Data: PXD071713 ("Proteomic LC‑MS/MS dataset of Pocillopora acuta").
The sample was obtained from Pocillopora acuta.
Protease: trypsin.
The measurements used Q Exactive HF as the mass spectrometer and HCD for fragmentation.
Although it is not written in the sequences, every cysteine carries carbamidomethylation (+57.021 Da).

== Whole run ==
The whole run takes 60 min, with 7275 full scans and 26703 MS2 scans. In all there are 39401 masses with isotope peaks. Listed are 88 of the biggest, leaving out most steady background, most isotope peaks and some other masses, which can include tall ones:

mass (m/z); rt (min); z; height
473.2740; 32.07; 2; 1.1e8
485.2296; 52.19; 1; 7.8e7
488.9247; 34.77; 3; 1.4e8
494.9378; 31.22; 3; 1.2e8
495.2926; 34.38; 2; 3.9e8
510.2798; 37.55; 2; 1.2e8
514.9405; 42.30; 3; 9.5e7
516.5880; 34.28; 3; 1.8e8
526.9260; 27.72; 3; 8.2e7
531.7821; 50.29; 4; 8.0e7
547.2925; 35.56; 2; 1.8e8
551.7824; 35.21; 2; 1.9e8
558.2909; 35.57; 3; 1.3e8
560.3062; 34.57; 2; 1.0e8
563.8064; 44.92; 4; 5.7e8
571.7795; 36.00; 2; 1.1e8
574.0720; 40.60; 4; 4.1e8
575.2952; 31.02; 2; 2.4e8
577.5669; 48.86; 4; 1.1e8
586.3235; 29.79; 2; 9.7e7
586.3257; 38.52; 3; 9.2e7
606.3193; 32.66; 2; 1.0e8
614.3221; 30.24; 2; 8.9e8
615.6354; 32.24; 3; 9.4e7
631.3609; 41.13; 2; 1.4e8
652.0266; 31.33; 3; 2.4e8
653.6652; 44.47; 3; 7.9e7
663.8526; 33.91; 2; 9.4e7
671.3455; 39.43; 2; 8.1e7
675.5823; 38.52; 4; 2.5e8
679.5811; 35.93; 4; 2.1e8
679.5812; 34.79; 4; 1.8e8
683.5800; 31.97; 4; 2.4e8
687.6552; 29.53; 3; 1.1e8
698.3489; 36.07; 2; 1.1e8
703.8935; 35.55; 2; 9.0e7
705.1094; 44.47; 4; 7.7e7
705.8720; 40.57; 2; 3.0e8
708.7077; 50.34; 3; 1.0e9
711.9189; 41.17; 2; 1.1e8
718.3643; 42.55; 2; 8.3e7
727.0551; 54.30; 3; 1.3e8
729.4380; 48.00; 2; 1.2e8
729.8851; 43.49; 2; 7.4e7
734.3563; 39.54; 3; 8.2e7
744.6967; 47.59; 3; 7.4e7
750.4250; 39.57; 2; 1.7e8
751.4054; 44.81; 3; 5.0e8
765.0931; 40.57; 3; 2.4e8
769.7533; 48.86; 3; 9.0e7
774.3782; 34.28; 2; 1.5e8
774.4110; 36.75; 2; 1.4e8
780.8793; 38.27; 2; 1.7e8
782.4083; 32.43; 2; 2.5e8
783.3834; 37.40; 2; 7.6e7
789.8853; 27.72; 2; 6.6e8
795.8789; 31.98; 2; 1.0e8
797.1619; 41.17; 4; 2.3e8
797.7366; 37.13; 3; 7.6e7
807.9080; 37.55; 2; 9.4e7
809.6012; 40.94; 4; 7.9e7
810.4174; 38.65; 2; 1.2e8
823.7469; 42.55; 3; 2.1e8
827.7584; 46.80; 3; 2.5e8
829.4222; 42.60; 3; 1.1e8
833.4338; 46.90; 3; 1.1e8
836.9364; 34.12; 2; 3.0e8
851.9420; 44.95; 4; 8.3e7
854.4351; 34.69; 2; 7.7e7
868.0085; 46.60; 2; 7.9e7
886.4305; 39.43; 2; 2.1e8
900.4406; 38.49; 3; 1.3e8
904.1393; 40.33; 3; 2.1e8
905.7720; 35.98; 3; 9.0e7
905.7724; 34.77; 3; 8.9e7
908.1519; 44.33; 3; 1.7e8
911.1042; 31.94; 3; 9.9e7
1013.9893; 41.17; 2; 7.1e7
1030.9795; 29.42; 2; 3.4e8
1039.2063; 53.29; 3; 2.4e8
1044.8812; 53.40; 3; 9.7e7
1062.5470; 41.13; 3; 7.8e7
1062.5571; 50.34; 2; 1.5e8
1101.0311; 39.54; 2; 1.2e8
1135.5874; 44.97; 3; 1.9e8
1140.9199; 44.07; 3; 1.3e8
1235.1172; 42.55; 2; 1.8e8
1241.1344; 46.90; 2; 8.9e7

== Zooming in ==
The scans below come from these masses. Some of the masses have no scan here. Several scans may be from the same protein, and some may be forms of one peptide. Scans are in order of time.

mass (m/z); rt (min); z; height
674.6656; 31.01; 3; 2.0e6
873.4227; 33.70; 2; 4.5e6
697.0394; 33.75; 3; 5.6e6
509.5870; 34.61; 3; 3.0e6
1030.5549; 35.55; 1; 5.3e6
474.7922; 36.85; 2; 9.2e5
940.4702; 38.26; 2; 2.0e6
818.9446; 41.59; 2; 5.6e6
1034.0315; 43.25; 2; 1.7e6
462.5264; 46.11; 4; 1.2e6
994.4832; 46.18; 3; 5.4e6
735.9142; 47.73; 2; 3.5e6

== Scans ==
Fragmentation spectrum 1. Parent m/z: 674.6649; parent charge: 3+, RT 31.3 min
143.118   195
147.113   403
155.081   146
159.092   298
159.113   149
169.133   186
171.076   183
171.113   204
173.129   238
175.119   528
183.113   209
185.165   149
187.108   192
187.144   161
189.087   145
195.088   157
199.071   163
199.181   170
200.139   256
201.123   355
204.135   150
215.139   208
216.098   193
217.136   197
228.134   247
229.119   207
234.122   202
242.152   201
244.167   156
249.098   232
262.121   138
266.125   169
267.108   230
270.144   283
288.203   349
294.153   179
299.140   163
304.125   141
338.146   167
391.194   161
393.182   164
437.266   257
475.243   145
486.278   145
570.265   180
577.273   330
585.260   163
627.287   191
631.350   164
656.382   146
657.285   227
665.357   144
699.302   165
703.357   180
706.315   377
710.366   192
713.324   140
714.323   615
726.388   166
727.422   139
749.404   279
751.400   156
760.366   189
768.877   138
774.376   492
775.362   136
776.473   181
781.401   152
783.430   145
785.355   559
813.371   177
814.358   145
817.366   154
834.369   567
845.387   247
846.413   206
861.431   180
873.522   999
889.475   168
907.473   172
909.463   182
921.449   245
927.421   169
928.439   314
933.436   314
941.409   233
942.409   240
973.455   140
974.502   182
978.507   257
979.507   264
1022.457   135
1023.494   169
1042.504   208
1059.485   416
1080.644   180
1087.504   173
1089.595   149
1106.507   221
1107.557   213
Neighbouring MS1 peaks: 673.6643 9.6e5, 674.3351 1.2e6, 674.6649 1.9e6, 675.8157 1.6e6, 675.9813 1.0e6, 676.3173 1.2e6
Fragment ions: 147.11 y1 +K | 776.47 y8 | 873.52 y9 +P | 437.27 y9 2+ | 1089.60 y11 +SE | 266.13 b2 +HQ | 714.32 b6 | 785.36 b7 +A | 393.18 b7 2+ | 817.37 b15 2+ | 200.14 y2-H2O | 201.12 y2-NH3 | 249.10 b2-NH3 | 699.30 b13-H2O 2+
Peptide call: HQTFAEAM(+15.99)SEPGLAFVAAK picked at isotope +1, likely
From: Peptidase A1 domain-containing protein (pdam_00020834, A0A3M6TH93, Pocillopora damicornis), if the peptide is right

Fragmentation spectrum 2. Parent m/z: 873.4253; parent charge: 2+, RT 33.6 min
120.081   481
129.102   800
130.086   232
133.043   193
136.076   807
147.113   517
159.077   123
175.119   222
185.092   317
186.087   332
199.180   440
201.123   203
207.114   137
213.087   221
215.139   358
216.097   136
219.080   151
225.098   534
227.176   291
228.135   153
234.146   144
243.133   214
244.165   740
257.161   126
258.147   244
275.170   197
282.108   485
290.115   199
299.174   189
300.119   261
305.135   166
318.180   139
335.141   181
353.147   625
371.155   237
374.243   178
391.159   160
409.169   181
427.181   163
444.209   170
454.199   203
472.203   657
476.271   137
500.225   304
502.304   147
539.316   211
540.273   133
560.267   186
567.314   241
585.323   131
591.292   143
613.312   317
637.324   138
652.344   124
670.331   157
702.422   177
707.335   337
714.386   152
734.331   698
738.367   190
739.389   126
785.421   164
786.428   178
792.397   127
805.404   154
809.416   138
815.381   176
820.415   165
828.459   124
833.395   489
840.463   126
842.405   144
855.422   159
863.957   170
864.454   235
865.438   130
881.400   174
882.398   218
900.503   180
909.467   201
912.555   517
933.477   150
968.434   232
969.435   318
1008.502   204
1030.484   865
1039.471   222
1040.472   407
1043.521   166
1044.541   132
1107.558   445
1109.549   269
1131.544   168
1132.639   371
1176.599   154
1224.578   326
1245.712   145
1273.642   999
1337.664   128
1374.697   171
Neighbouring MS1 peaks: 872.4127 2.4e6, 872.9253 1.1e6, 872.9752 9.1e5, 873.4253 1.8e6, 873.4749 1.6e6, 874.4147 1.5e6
Fragment ions: 147.11 y1 +K | 244.17 y2 +P | 560.27 y6 | 707.34 y7 +F | 820.42 y8 +I | 1176.60 y12 | 1273.64 y13 +P | 637.32 y13 2+ | 1374.70 y14 +T | 213.09 b2 +DP | 300.12 b3 +S | 371.16 b4 +A | 472.20 b5 +T | 129.10 y1-H2O | 130.09 y1-NH3 | 1044.54 y10-H2O | 282.11 b3-H2O | 353.15 b4-H2O | 1224.58 b13-H2O | 185.09 a2 | 444.21 a5 | 318.18 internal-IFG | 374.24 internal-LIF | 567.31 internal-PGGELI | 120.08 immonium F
Peptide call: DPSATPGGELIFGGSDPK picked at isotope +1, confident
From: Peptidase A1 domain-containing protein (pdam_00020834, A0A3M6TH93, Pocillopora damicornis)

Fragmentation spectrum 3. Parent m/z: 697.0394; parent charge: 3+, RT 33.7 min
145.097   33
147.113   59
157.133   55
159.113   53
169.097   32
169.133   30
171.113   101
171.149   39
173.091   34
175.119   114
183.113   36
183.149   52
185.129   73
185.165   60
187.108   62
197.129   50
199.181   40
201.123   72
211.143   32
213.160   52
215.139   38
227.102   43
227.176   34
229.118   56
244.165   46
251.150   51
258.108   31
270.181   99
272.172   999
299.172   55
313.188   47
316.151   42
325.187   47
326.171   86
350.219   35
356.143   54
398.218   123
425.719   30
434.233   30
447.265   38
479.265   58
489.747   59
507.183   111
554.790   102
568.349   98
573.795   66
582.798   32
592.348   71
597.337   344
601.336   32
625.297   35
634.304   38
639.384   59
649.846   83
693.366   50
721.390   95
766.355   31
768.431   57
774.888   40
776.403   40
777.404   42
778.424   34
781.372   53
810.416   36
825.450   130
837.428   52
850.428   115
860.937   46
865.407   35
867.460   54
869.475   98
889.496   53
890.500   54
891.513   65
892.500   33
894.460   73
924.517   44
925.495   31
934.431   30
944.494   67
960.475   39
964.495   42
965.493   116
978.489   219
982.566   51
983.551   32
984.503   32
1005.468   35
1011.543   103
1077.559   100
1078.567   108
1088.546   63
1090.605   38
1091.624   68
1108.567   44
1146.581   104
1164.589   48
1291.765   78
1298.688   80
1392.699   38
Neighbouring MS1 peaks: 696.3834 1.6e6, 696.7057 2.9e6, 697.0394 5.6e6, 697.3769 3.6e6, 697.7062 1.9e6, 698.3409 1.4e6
Fragment ions: 147.11 y1 +K | 479.27 y4 +FAN | 944.49 y8 | 1088.55 y10 +GS | 1298.69 y12 +PL | 649.85 y12 2+ | 693.37 y13 2+ +S | 774.89 y14 2+ +Y | 810.42 y15 2+ +A | 860.94 y16 2+ +T | 171.11 b2 +GI | 270.18 b3 +V | 983.55 b10-H2O
Peptide call: GIVVTAYSPLGSPDRPFANK, probable
From: NADP-dependent oxidoreductase domain-containing protein (PMEA_00008692, A0AAU9WP74, Pocillopora meandrina)
Probably mixed in: IVHELEEQVSVEVPIDPR (3+, m/z 696.70): 175.12 y1 | 213.16 b2 | 272.17 y2 | 350.22 b3 | 592.35 b5 | 597.34 y5 | 721.39 b6 | 825.45 y7 | 850.43 b7 | 924.52 y8 | 978.49 b8 | 1011.54 y9 | 1077.56 b9 | 1164.59 b10 | 1392.70 b12

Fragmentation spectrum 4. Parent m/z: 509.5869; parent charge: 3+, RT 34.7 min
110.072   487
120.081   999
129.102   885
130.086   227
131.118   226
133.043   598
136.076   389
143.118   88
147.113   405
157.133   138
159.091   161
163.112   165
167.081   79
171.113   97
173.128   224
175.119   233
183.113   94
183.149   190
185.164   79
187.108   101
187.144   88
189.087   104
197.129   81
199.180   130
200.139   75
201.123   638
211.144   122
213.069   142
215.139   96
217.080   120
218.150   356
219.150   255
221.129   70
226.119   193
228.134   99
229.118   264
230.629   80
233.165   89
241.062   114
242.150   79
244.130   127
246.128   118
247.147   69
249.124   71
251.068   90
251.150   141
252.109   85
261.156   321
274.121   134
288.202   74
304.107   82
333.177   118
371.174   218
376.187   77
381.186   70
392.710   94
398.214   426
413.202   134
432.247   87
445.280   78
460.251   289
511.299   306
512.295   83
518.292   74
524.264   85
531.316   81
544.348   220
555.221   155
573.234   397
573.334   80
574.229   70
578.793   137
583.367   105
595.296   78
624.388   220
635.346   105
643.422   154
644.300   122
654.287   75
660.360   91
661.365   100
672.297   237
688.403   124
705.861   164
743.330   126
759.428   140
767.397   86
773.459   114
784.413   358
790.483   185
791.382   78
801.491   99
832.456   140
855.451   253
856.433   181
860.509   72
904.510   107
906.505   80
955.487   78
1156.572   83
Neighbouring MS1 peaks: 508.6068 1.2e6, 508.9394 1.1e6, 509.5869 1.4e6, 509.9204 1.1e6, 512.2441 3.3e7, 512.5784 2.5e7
Fragment ions: 147.11 y1 +K | 261.16 y2 +N | 398.21 y3 +H | 511.30 y4 +L | 624.39 y5 +L | 784.41 y6 +C | 392.71 y6 2+ | 855.45 y7 +A | 1156.57 y10 +SDV | 578.79 y10 2+ | 371.17 b3 +CPL | 573.23 b5 +SD | 672.30 b6 +V | 129.10 y1-H2O | 130.09 y1-NH3 | 244.13 y2-NH3 | 381.19 y3-NH3 | 555.22 b5-H2O | 654.29 b6-H2O | 133.04 a1 | 413.20 internal-PLSD | 524.26 internal-CLLH | 110.07 immonium H
Peptide call: CPLSDVACLLHNK, confident
From: Peptidase A1 domain-containing protein (pdam_00020834, A0A3M6TH93, Pocillopora damicornis)

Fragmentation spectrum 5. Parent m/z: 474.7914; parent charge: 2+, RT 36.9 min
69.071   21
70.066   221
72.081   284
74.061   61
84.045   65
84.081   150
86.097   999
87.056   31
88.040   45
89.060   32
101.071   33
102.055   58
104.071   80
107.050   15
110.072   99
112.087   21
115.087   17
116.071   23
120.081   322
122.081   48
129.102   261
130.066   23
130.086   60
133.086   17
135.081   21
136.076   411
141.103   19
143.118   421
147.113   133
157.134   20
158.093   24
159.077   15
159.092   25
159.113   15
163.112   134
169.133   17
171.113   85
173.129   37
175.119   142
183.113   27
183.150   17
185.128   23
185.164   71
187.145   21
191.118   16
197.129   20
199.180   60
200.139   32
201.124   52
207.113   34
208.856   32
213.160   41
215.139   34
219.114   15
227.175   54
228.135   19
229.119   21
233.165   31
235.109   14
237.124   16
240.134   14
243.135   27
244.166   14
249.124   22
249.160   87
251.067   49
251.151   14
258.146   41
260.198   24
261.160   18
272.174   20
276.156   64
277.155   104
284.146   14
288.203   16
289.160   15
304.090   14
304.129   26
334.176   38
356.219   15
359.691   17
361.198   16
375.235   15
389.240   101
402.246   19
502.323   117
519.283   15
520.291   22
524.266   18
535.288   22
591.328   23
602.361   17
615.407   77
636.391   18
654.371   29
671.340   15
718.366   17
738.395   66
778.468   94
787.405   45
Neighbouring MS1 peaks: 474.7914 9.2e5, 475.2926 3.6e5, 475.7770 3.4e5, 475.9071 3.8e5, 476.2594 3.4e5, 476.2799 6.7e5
Fragment ions: 147.11 y1 +K | 276.16 y2 +E | 389.24 y3 +L | 502.32 y4 +I | 615.41 y5 +L | 778.47 y6 +Y | 171.11 b2 +GL | 334.18 b3 +Y | 129.10 y1-H2O | 130.09 y1-NH3 | 258.15 y2-H2O | 143.12 a2 | 199.18 internal-LI-CO | 215.14 internal-LE-CO | 227.18 internal-LI | 243.14 internal-LE | 249.16 internal-LY-CO | 277.16 internal-LY | 356.22 internal-ILE | 84.05 immonium E-H2O | 84.08 immonium K-NH3 | 86.10 immonium L/I | 102.06 immonium E | 136.08 immonium Y
Peptide call: GLYLILEK, confident
From: SAM domain-containing protein (pdam_00013698, A0A3M6UKE7, Pocillopora damicornis)

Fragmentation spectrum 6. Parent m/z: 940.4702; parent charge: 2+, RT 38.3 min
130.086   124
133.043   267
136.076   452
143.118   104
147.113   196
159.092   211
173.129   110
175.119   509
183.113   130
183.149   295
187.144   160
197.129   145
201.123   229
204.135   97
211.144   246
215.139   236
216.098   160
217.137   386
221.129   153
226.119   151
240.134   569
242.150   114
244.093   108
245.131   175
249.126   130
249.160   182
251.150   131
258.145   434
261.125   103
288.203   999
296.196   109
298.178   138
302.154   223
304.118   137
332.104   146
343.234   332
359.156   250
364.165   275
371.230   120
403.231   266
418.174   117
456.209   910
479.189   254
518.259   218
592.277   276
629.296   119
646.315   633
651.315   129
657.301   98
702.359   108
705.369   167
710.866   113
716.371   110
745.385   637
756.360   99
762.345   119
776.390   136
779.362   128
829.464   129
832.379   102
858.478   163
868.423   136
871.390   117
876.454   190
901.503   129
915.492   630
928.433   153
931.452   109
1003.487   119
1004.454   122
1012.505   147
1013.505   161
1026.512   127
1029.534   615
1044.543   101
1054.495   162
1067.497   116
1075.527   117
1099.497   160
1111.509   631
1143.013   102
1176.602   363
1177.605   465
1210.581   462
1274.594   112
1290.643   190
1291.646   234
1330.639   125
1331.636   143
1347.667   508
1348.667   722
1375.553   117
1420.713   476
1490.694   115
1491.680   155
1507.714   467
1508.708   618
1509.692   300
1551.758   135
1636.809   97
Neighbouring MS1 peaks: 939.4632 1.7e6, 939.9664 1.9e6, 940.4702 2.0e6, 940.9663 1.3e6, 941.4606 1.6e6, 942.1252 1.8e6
Fragment ions: 147.11 y1 +K | 204.14 y2 +G | 364.17 y3 +C | 479.19 y4 +D | 592.28 y5 +I | 705.37 y6 +I | 868.42 y7 +Y | 1054.50 y9 +GE | 1111.51 y10 +G | 1210.58 y11 +V | 1420.71 y13 +PI | 710.87 y13 2+ | 245.13 b2 +MI | 302.15 b3 +G | 1012.51 b11 | 130.09 y1-NH3 | 217.14 a2 | 931.45 precursor-H2O 2+ | 216.10 internal-GAS | 242.15 internal-IGA | 244.09 internal-GGE | 298.18 internal-SPI | 133.04 immonium C(cam) | 136.08 immonium Y | 1013.51 b11 13C
Peptide call: MIGASPIVGGEYIIDCGK, confident
From: Peptidase A1 domain-containing protein (pdam_00020834, A0A3M6TH93, Pocillopora damicornis)
Probably mixed in: LSGLCGNFNGLVQDDLR (2+, m/z 939.46): 175.12 y1 | 201.12 b2 | 258.15 b3 | 288.20 y2 | 371.23 b4 | 403.23 y3 | 518.26 y4 | 646.32 y5 | 745.39 y6 | 915.49 y8 | 1029.53 y9 | 1176.60 y10 | 1290.64 y11 | 1347.67 y12

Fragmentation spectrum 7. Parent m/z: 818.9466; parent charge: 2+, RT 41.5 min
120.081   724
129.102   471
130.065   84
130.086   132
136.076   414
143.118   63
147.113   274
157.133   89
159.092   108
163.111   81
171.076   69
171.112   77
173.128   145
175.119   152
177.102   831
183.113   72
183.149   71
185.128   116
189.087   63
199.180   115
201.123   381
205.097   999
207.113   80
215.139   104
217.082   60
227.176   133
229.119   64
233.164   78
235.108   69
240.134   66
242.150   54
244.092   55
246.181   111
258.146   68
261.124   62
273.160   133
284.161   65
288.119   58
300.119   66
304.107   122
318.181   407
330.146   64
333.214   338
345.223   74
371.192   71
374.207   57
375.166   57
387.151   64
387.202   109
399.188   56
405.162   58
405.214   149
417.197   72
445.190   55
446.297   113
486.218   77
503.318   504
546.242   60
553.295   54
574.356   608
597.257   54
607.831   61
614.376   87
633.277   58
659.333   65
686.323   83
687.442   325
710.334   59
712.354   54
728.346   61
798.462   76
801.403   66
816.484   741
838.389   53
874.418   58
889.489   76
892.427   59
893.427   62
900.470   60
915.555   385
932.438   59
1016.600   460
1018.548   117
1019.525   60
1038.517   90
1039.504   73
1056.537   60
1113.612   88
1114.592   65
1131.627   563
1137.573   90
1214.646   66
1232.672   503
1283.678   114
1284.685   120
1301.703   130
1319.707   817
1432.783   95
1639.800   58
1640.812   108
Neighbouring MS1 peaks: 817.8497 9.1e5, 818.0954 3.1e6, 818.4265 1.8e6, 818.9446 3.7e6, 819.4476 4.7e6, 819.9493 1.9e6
Fragment ions: 147.11 y1 +K | 246.18 y2 +V | 333.21 y3 +S | 446.30 y4 +L | 503.32 y5 +G | 574.36 y6 +A | 687.44 y7 +I | 816.48 y8 +E | 915.56 y9 +V | 1016.60 y10 +T | 1131.63 y11 +D | 1232.67 y12 +T | 1319.71 y13 +S | 1432.78 y14 +L | 205.10 b2 +GF | 318.18 b3 +L | 405.21 b4 +S | 129.10 y1-H2O | 130.09 y1-NH3 | 1113.61 y11-H2O | 1114.59 y11-NH3 | 607.83 y12-H2O 2+ | 1301.70 y13-H2O | 387.20 b4-H2O | 932.44 b9-H2O | 177.10 a2 | 143.12 internal-GL-CO | 157.13 internal-IA-CO | 171.08 internal-ST-H2O | 171.11 internal-GL | 173.13 internal-LS-CO | 183.11 internal-LS-H2O | 185.13 internal-IA | 189.09 internal-ST | 201.12 internal-LS | 217.08 internal-TD | 229.12 internal-VE | 240.13 internal-GLS-H2O | 242.15 internal-IAG | 258.15 internal-GLS | 371.19 internal-EIAG | 405.16 internal-STDT | 417.20 internal-LSTD | 445.19 internal-DTVE | 120.08 immonium F
Peptide call: GFLSTDTVEIAGLSVK, confident
From: Peptidase A1 domain-containing protein (pdam_00020834, A0A3M6TH93, Pocillopora damicornis)

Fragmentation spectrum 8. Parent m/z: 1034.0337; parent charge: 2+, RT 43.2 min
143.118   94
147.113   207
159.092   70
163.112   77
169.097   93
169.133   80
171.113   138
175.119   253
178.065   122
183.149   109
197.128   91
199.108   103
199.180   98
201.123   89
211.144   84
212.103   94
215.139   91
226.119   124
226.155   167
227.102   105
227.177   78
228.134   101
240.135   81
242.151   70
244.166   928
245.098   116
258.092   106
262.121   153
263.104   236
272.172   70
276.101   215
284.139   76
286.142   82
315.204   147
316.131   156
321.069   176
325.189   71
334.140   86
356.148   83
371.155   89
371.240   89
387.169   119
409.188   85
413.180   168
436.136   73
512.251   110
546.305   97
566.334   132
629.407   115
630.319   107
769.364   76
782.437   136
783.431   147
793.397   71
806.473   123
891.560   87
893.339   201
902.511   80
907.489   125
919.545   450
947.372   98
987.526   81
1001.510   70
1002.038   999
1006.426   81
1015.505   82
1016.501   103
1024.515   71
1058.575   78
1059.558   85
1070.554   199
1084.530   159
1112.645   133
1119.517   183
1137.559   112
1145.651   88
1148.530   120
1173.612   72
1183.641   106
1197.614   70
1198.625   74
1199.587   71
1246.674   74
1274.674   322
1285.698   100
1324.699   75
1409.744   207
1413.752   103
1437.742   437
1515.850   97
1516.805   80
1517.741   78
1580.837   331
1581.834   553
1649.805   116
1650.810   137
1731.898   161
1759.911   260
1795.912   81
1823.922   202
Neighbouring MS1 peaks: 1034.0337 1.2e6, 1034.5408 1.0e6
Fragment ions: 147.11 y1 +K | 244.17 y2 +P | 315.20 y3 +A | 630.32 y6 +PM(+15.99)A | 793.40 y7 +Y | 1148.53 y10 +PEE | 1650.81 y14 | 546.31 b4 | 919.55 b7 +LFL | 1145.65 b9 +PE | 1274.67 b10 +E | 1437.74 b11 +Y | 1823.92 b15 | 226.16 y2-H2O | 566.33 y6-CH4SO | 1084.53 y10-CH4SO | 1197.61 y11-CH4SO | 902.51 b7-NH3 | 1516.81 b12-H2O | 1759.91 b15-CH4SO | 1409.74 a11 | 1795.91 a15 | 1002.04 precursor-CH4SO 2+ | 240.14 internal-AAP | 316.13 internal-PM(+15.99)A | 356.15 internal-PEE | 387.17 internal-PM(+15.99)AA | 1198.63 y11-CH4SO 13C
Peptide call: FRLELFLPEEYPM(+15.99)AAPK, confident
From: UBC core domain-containing protein (pdam_00010941, A0A3M6UGY3, Pocillopora damicornis)

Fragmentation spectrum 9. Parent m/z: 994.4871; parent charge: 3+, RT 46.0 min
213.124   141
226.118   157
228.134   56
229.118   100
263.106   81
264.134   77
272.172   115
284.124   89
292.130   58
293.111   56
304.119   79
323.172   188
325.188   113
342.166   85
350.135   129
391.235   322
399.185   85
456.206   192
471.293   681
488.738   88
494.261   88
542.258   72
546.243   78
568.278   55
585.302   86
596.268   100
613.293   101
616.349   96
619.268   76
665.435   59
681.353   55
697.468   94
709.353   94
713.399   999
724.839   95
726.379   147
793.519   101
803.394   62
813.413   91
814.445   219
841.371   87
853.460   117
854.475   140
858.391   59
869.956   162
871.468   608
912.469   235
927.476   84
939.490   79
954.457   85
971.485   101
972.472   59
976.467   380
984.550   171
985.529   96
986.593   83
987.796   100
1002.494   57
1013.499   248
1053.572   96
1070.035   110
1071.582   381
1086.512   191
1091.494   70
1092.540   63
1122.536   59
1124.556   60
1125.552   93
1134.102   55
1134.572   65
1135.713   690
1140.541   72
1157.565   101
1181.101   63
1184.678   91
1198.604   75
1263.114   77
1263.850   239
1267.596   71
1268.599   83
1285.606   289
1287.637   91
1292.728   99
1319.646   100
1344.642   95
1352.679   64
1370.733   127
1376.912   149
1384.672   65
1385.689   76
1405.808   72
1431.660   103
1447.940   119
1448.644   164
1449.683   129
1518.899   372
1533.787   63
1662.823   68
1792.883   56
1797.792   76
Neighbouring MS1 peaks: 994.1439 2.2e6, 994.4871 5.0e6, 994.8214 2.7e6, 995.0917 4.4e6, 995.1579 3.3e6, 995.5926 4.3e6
Fragment ions: 391.24 y3 +PFK | 616.35 y5 +PQ | 713.40 y6 +P | 814.45 y7 +T | 871.47 y8 +G | 984.55 y9 +I | 1071.58 y10 +S | 1184.68 y11 +I | 1370.73 y13 +GE | 1533.79 y14 +Y | 284.12 b3 +GPE | 494.26 b5 +PL | 858.39 b8 +SNY | 971.49 b9 +L | 1086.51 b10 +D | 1285.61 b12 +AQ | 1797.79 b16 | 853.46 y8-H2O | 1053.57 y10-H2O | 841.37 b8-NH3 | 954.46 b9-NH3 | 1267.60 b12-H2O | 323.17 internal-PPQ | 350.14 internal-YGE | 1268.60 b12-H2O 13C
Peptide call: GPEPLSNYLDAQYYGEISIGTPPQPFK, confident
From: Peptidase A1 domain-containing protein (pdam_00020834, A0A3M6TH93, Pocillopora damicornis)

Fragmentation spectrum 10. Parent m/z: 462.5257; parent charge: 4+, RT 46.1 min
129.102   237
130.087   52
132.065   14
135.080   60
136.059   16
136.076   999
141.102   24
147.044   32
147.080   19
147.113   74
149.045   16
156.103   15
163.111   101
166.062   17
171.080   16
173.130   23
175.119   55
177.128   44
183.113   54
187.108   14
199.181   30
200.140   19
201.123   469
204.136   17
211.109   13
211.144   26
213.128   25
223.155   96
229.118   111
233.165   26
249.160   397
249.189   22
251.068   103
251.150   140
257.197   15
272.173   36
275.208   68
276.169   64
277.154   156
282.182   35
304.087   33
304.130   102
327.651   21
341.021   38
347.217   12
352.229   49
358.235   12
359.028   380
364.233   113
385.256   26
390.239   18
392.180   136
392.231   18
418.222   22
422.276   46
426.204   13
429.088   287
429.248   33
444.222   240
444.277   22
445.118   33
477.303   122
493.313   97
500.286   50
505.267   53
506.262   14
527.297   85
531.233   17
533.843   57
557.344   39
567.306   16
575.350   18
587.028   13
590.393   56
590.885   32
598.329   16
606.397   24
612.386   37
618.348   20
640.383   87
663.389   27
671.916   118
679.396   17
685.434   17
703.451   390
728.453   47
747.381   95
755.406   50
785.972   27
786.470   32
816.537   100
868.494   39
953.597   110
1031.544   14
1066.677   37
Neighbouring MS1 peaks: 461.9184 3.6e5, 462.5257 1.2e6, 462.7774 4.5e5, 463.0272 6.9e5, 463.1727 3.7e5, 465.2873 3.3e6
Fragment ions: 147.11 y1 +K | 275.21 y2 +K | 422.28 y3 +F | 493.31 y4 +A | 606.40 y5 +L | 703.45 y6 +P | 352.23 y6 2+ | 816.54 y7 +I | 953.60 y8 +H | 477.30 y8 2+ | 1066.68 y9 +I | 533.84 y9 2+ | 671.92 y11 2+ +YL | 728.45 y12 2+ +L | 785.97 y13 2+ +D | 277.15 b2 +YL | 392.18 b3 +D | 505.27 b4 +L | 1031.54 b8 | 129.10 y1-H2O | 130.09 y1-NH3 | 257.20 y2-H2O | 249.16 a2 | 201.12 internal-LD-CO | 211.14 internal-IP | 223.16 internal-IH-CO | 229.12 internal-LD | 251.15 internal-IH | 276.17 internal-FK | 282.18 internal-PLA | 364.23 internal-LIH | 390.24 internal-LYL | 429.25 internal-PLAF | 527.30 internal-YLIH | 557.34 internal-PLAFK | 136.08 immonium Y | 786.47 y13 2+ 13C
Peptide call: YLDLYLIHIPLAFKK, confident
From: NADP-dependent oxidoreductase domain-containing protein (PMEA_00008692, A0AAU9WP74, Pocillopora meandrina)

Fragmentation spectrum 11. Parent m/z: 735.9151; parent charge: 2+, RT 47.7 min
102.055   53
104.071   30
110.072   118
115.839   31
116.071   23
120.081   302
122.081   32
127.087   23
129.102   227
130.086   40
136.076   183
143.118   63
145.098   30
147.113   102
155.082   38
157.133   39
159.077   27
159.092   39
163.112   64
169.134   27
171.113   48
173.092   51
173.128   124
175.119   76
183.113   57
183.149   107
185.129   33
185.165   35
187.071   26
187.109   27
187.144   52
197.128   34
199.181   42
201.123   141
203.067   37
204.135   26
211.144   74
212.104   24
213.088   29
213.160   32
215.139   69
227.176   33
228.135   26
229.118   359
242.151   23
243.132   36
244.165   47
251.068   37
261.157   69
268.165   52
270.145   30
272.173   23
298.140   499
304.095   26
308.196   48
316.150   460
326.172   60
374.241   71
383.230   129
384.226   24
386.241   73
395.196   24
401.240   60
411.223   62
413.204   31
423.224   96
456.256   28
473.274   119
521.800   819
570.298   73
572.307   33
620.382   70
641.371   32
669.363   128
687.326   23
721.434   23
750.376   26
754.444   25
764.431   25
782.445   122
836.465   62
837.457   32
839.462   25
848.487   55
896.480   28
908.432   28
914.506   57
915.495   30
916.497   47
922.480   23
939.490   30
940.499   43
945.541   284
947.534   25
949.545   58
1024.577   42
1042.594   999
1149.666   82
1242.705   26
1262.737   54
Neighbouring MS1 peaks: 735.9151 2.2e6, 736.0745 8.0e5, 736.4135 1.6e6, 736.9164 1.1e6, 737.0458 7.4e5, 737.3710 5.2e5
Fragment ions: 147.11 y1 +K | 204.14 y2 +G | 261.16 y3 +G | 374.24 y4 +L | 620.38 y6 +FV | 848.49 y8 +ID | 945.54 y9 +P | 473.27 y9 2+ | 1042.59 y10 +P | 521.80 y10 2+ | 1242.71 y12 +SL | 229.12 b2 +ID | 316.15 b3 +S | 129.10 y1-H2O | 130.09 y1-NH3 | 187.11 y2-NH3 | 1024.58 y10-H2O | 298.14 b3-H2O | 411.22 b4-H2O | 201.12 a2 | 143.12 internal-LG-CO | 171.11 internal-LG | 183.15 internal-LP-CO | 185.17 internal-VL-CO | 203.07 internal-DS | 211.14 internal-LP | 213.16 internal-VL | 228.14 internal-LGG | 308.20 internal-LPP | 326.17 internal-PID | 413.20 internal-DSLP | 423.22 internal-PPID | 572.31 internal-PIDFV | 669.36 internal-PPIDFV | 120.08 immonium F
Peptide call: IDSLPPIDFVLGGK, confident
From: Peptidase A1 domain-containing protein (pdam_00020834, A0A3M6TH93, Pocillopora damicornis)

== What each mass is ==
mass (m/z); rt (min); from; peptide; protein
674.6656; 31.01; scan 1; HQTFAEAM(+15.99)SEPGLAFVAAK picked at isotope +1 (uncertain); Peptidase A1 domain-containing protein (A0A3M6TH93), if the peptide is right
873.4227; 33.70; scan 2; DPSATPGGELIFGGSDPK picked at isotope +1; Peptidase A1 domain-containing protein (A0A3M6TH93)
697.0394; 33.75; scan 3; GIVVTAYSPLGSPDRPFANK; NADP-dependent oxidoreductase domain-containing protein (A0AAU9WP74)
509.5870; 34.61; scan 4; CPLSDVACLLHNK; Peptidase A1 domain-containing protein (A0A3M6TH93)
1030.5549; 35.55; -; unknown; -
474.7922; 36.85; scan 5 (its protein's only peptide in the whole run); GLYLILEK; SAM domain-containing protein (A0A3M6UKE7) (rests on one peptide)
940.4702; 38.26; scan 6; MIGASPIVGGEYIIDCGK; Peptidase A1 domain-containing protein (A0A3M6TH93)
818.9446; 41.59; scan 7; GFLSTDTVEIAGLSVK; Peptidase A1 domain-containing protein (A0A3M6TH93)
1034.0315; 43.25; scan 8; FRLELFLPEEYPM(+15.99)AAPK; UBC core domain-containing protein (A0A3M6UGY3)
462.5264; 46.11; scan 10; YLDLYLIHIPLAFKK; NADP-dependent oxidoreductase domain-containing protein (A0AAU9WP74)
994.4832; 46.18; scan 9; GPEPLSNYLDAQYYGEISIGTPPQPFK; Peptidase A1 domain-containing protein (A0A3M6TH93)
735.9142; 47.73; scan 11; IDSLPPIDFVLGGK; Peptidase A1 domain-containing protein (A0A3M6TH93)

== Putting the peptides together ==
- Scans 2, 4, 6, 7, 9 and 11: 6 peptides of Peptidase A1 domain-containing protein (pdam_00020834, A0A3M6TH93, Pocillopora damicornis). These scans cover residues 62-88, 105-117, 144-159, 220-237 and 298-329 of its 392 residues. Scan 1 may belong here too.
- Scans 3 and 10: 2 peptides of NADP-dependent oxidoreductase domain-containing protein (PMEA_00008692, A0AAU9WP74, Pocillopora meandrina). These scans cover residues 95-109 and 193-212 of its 309 residues.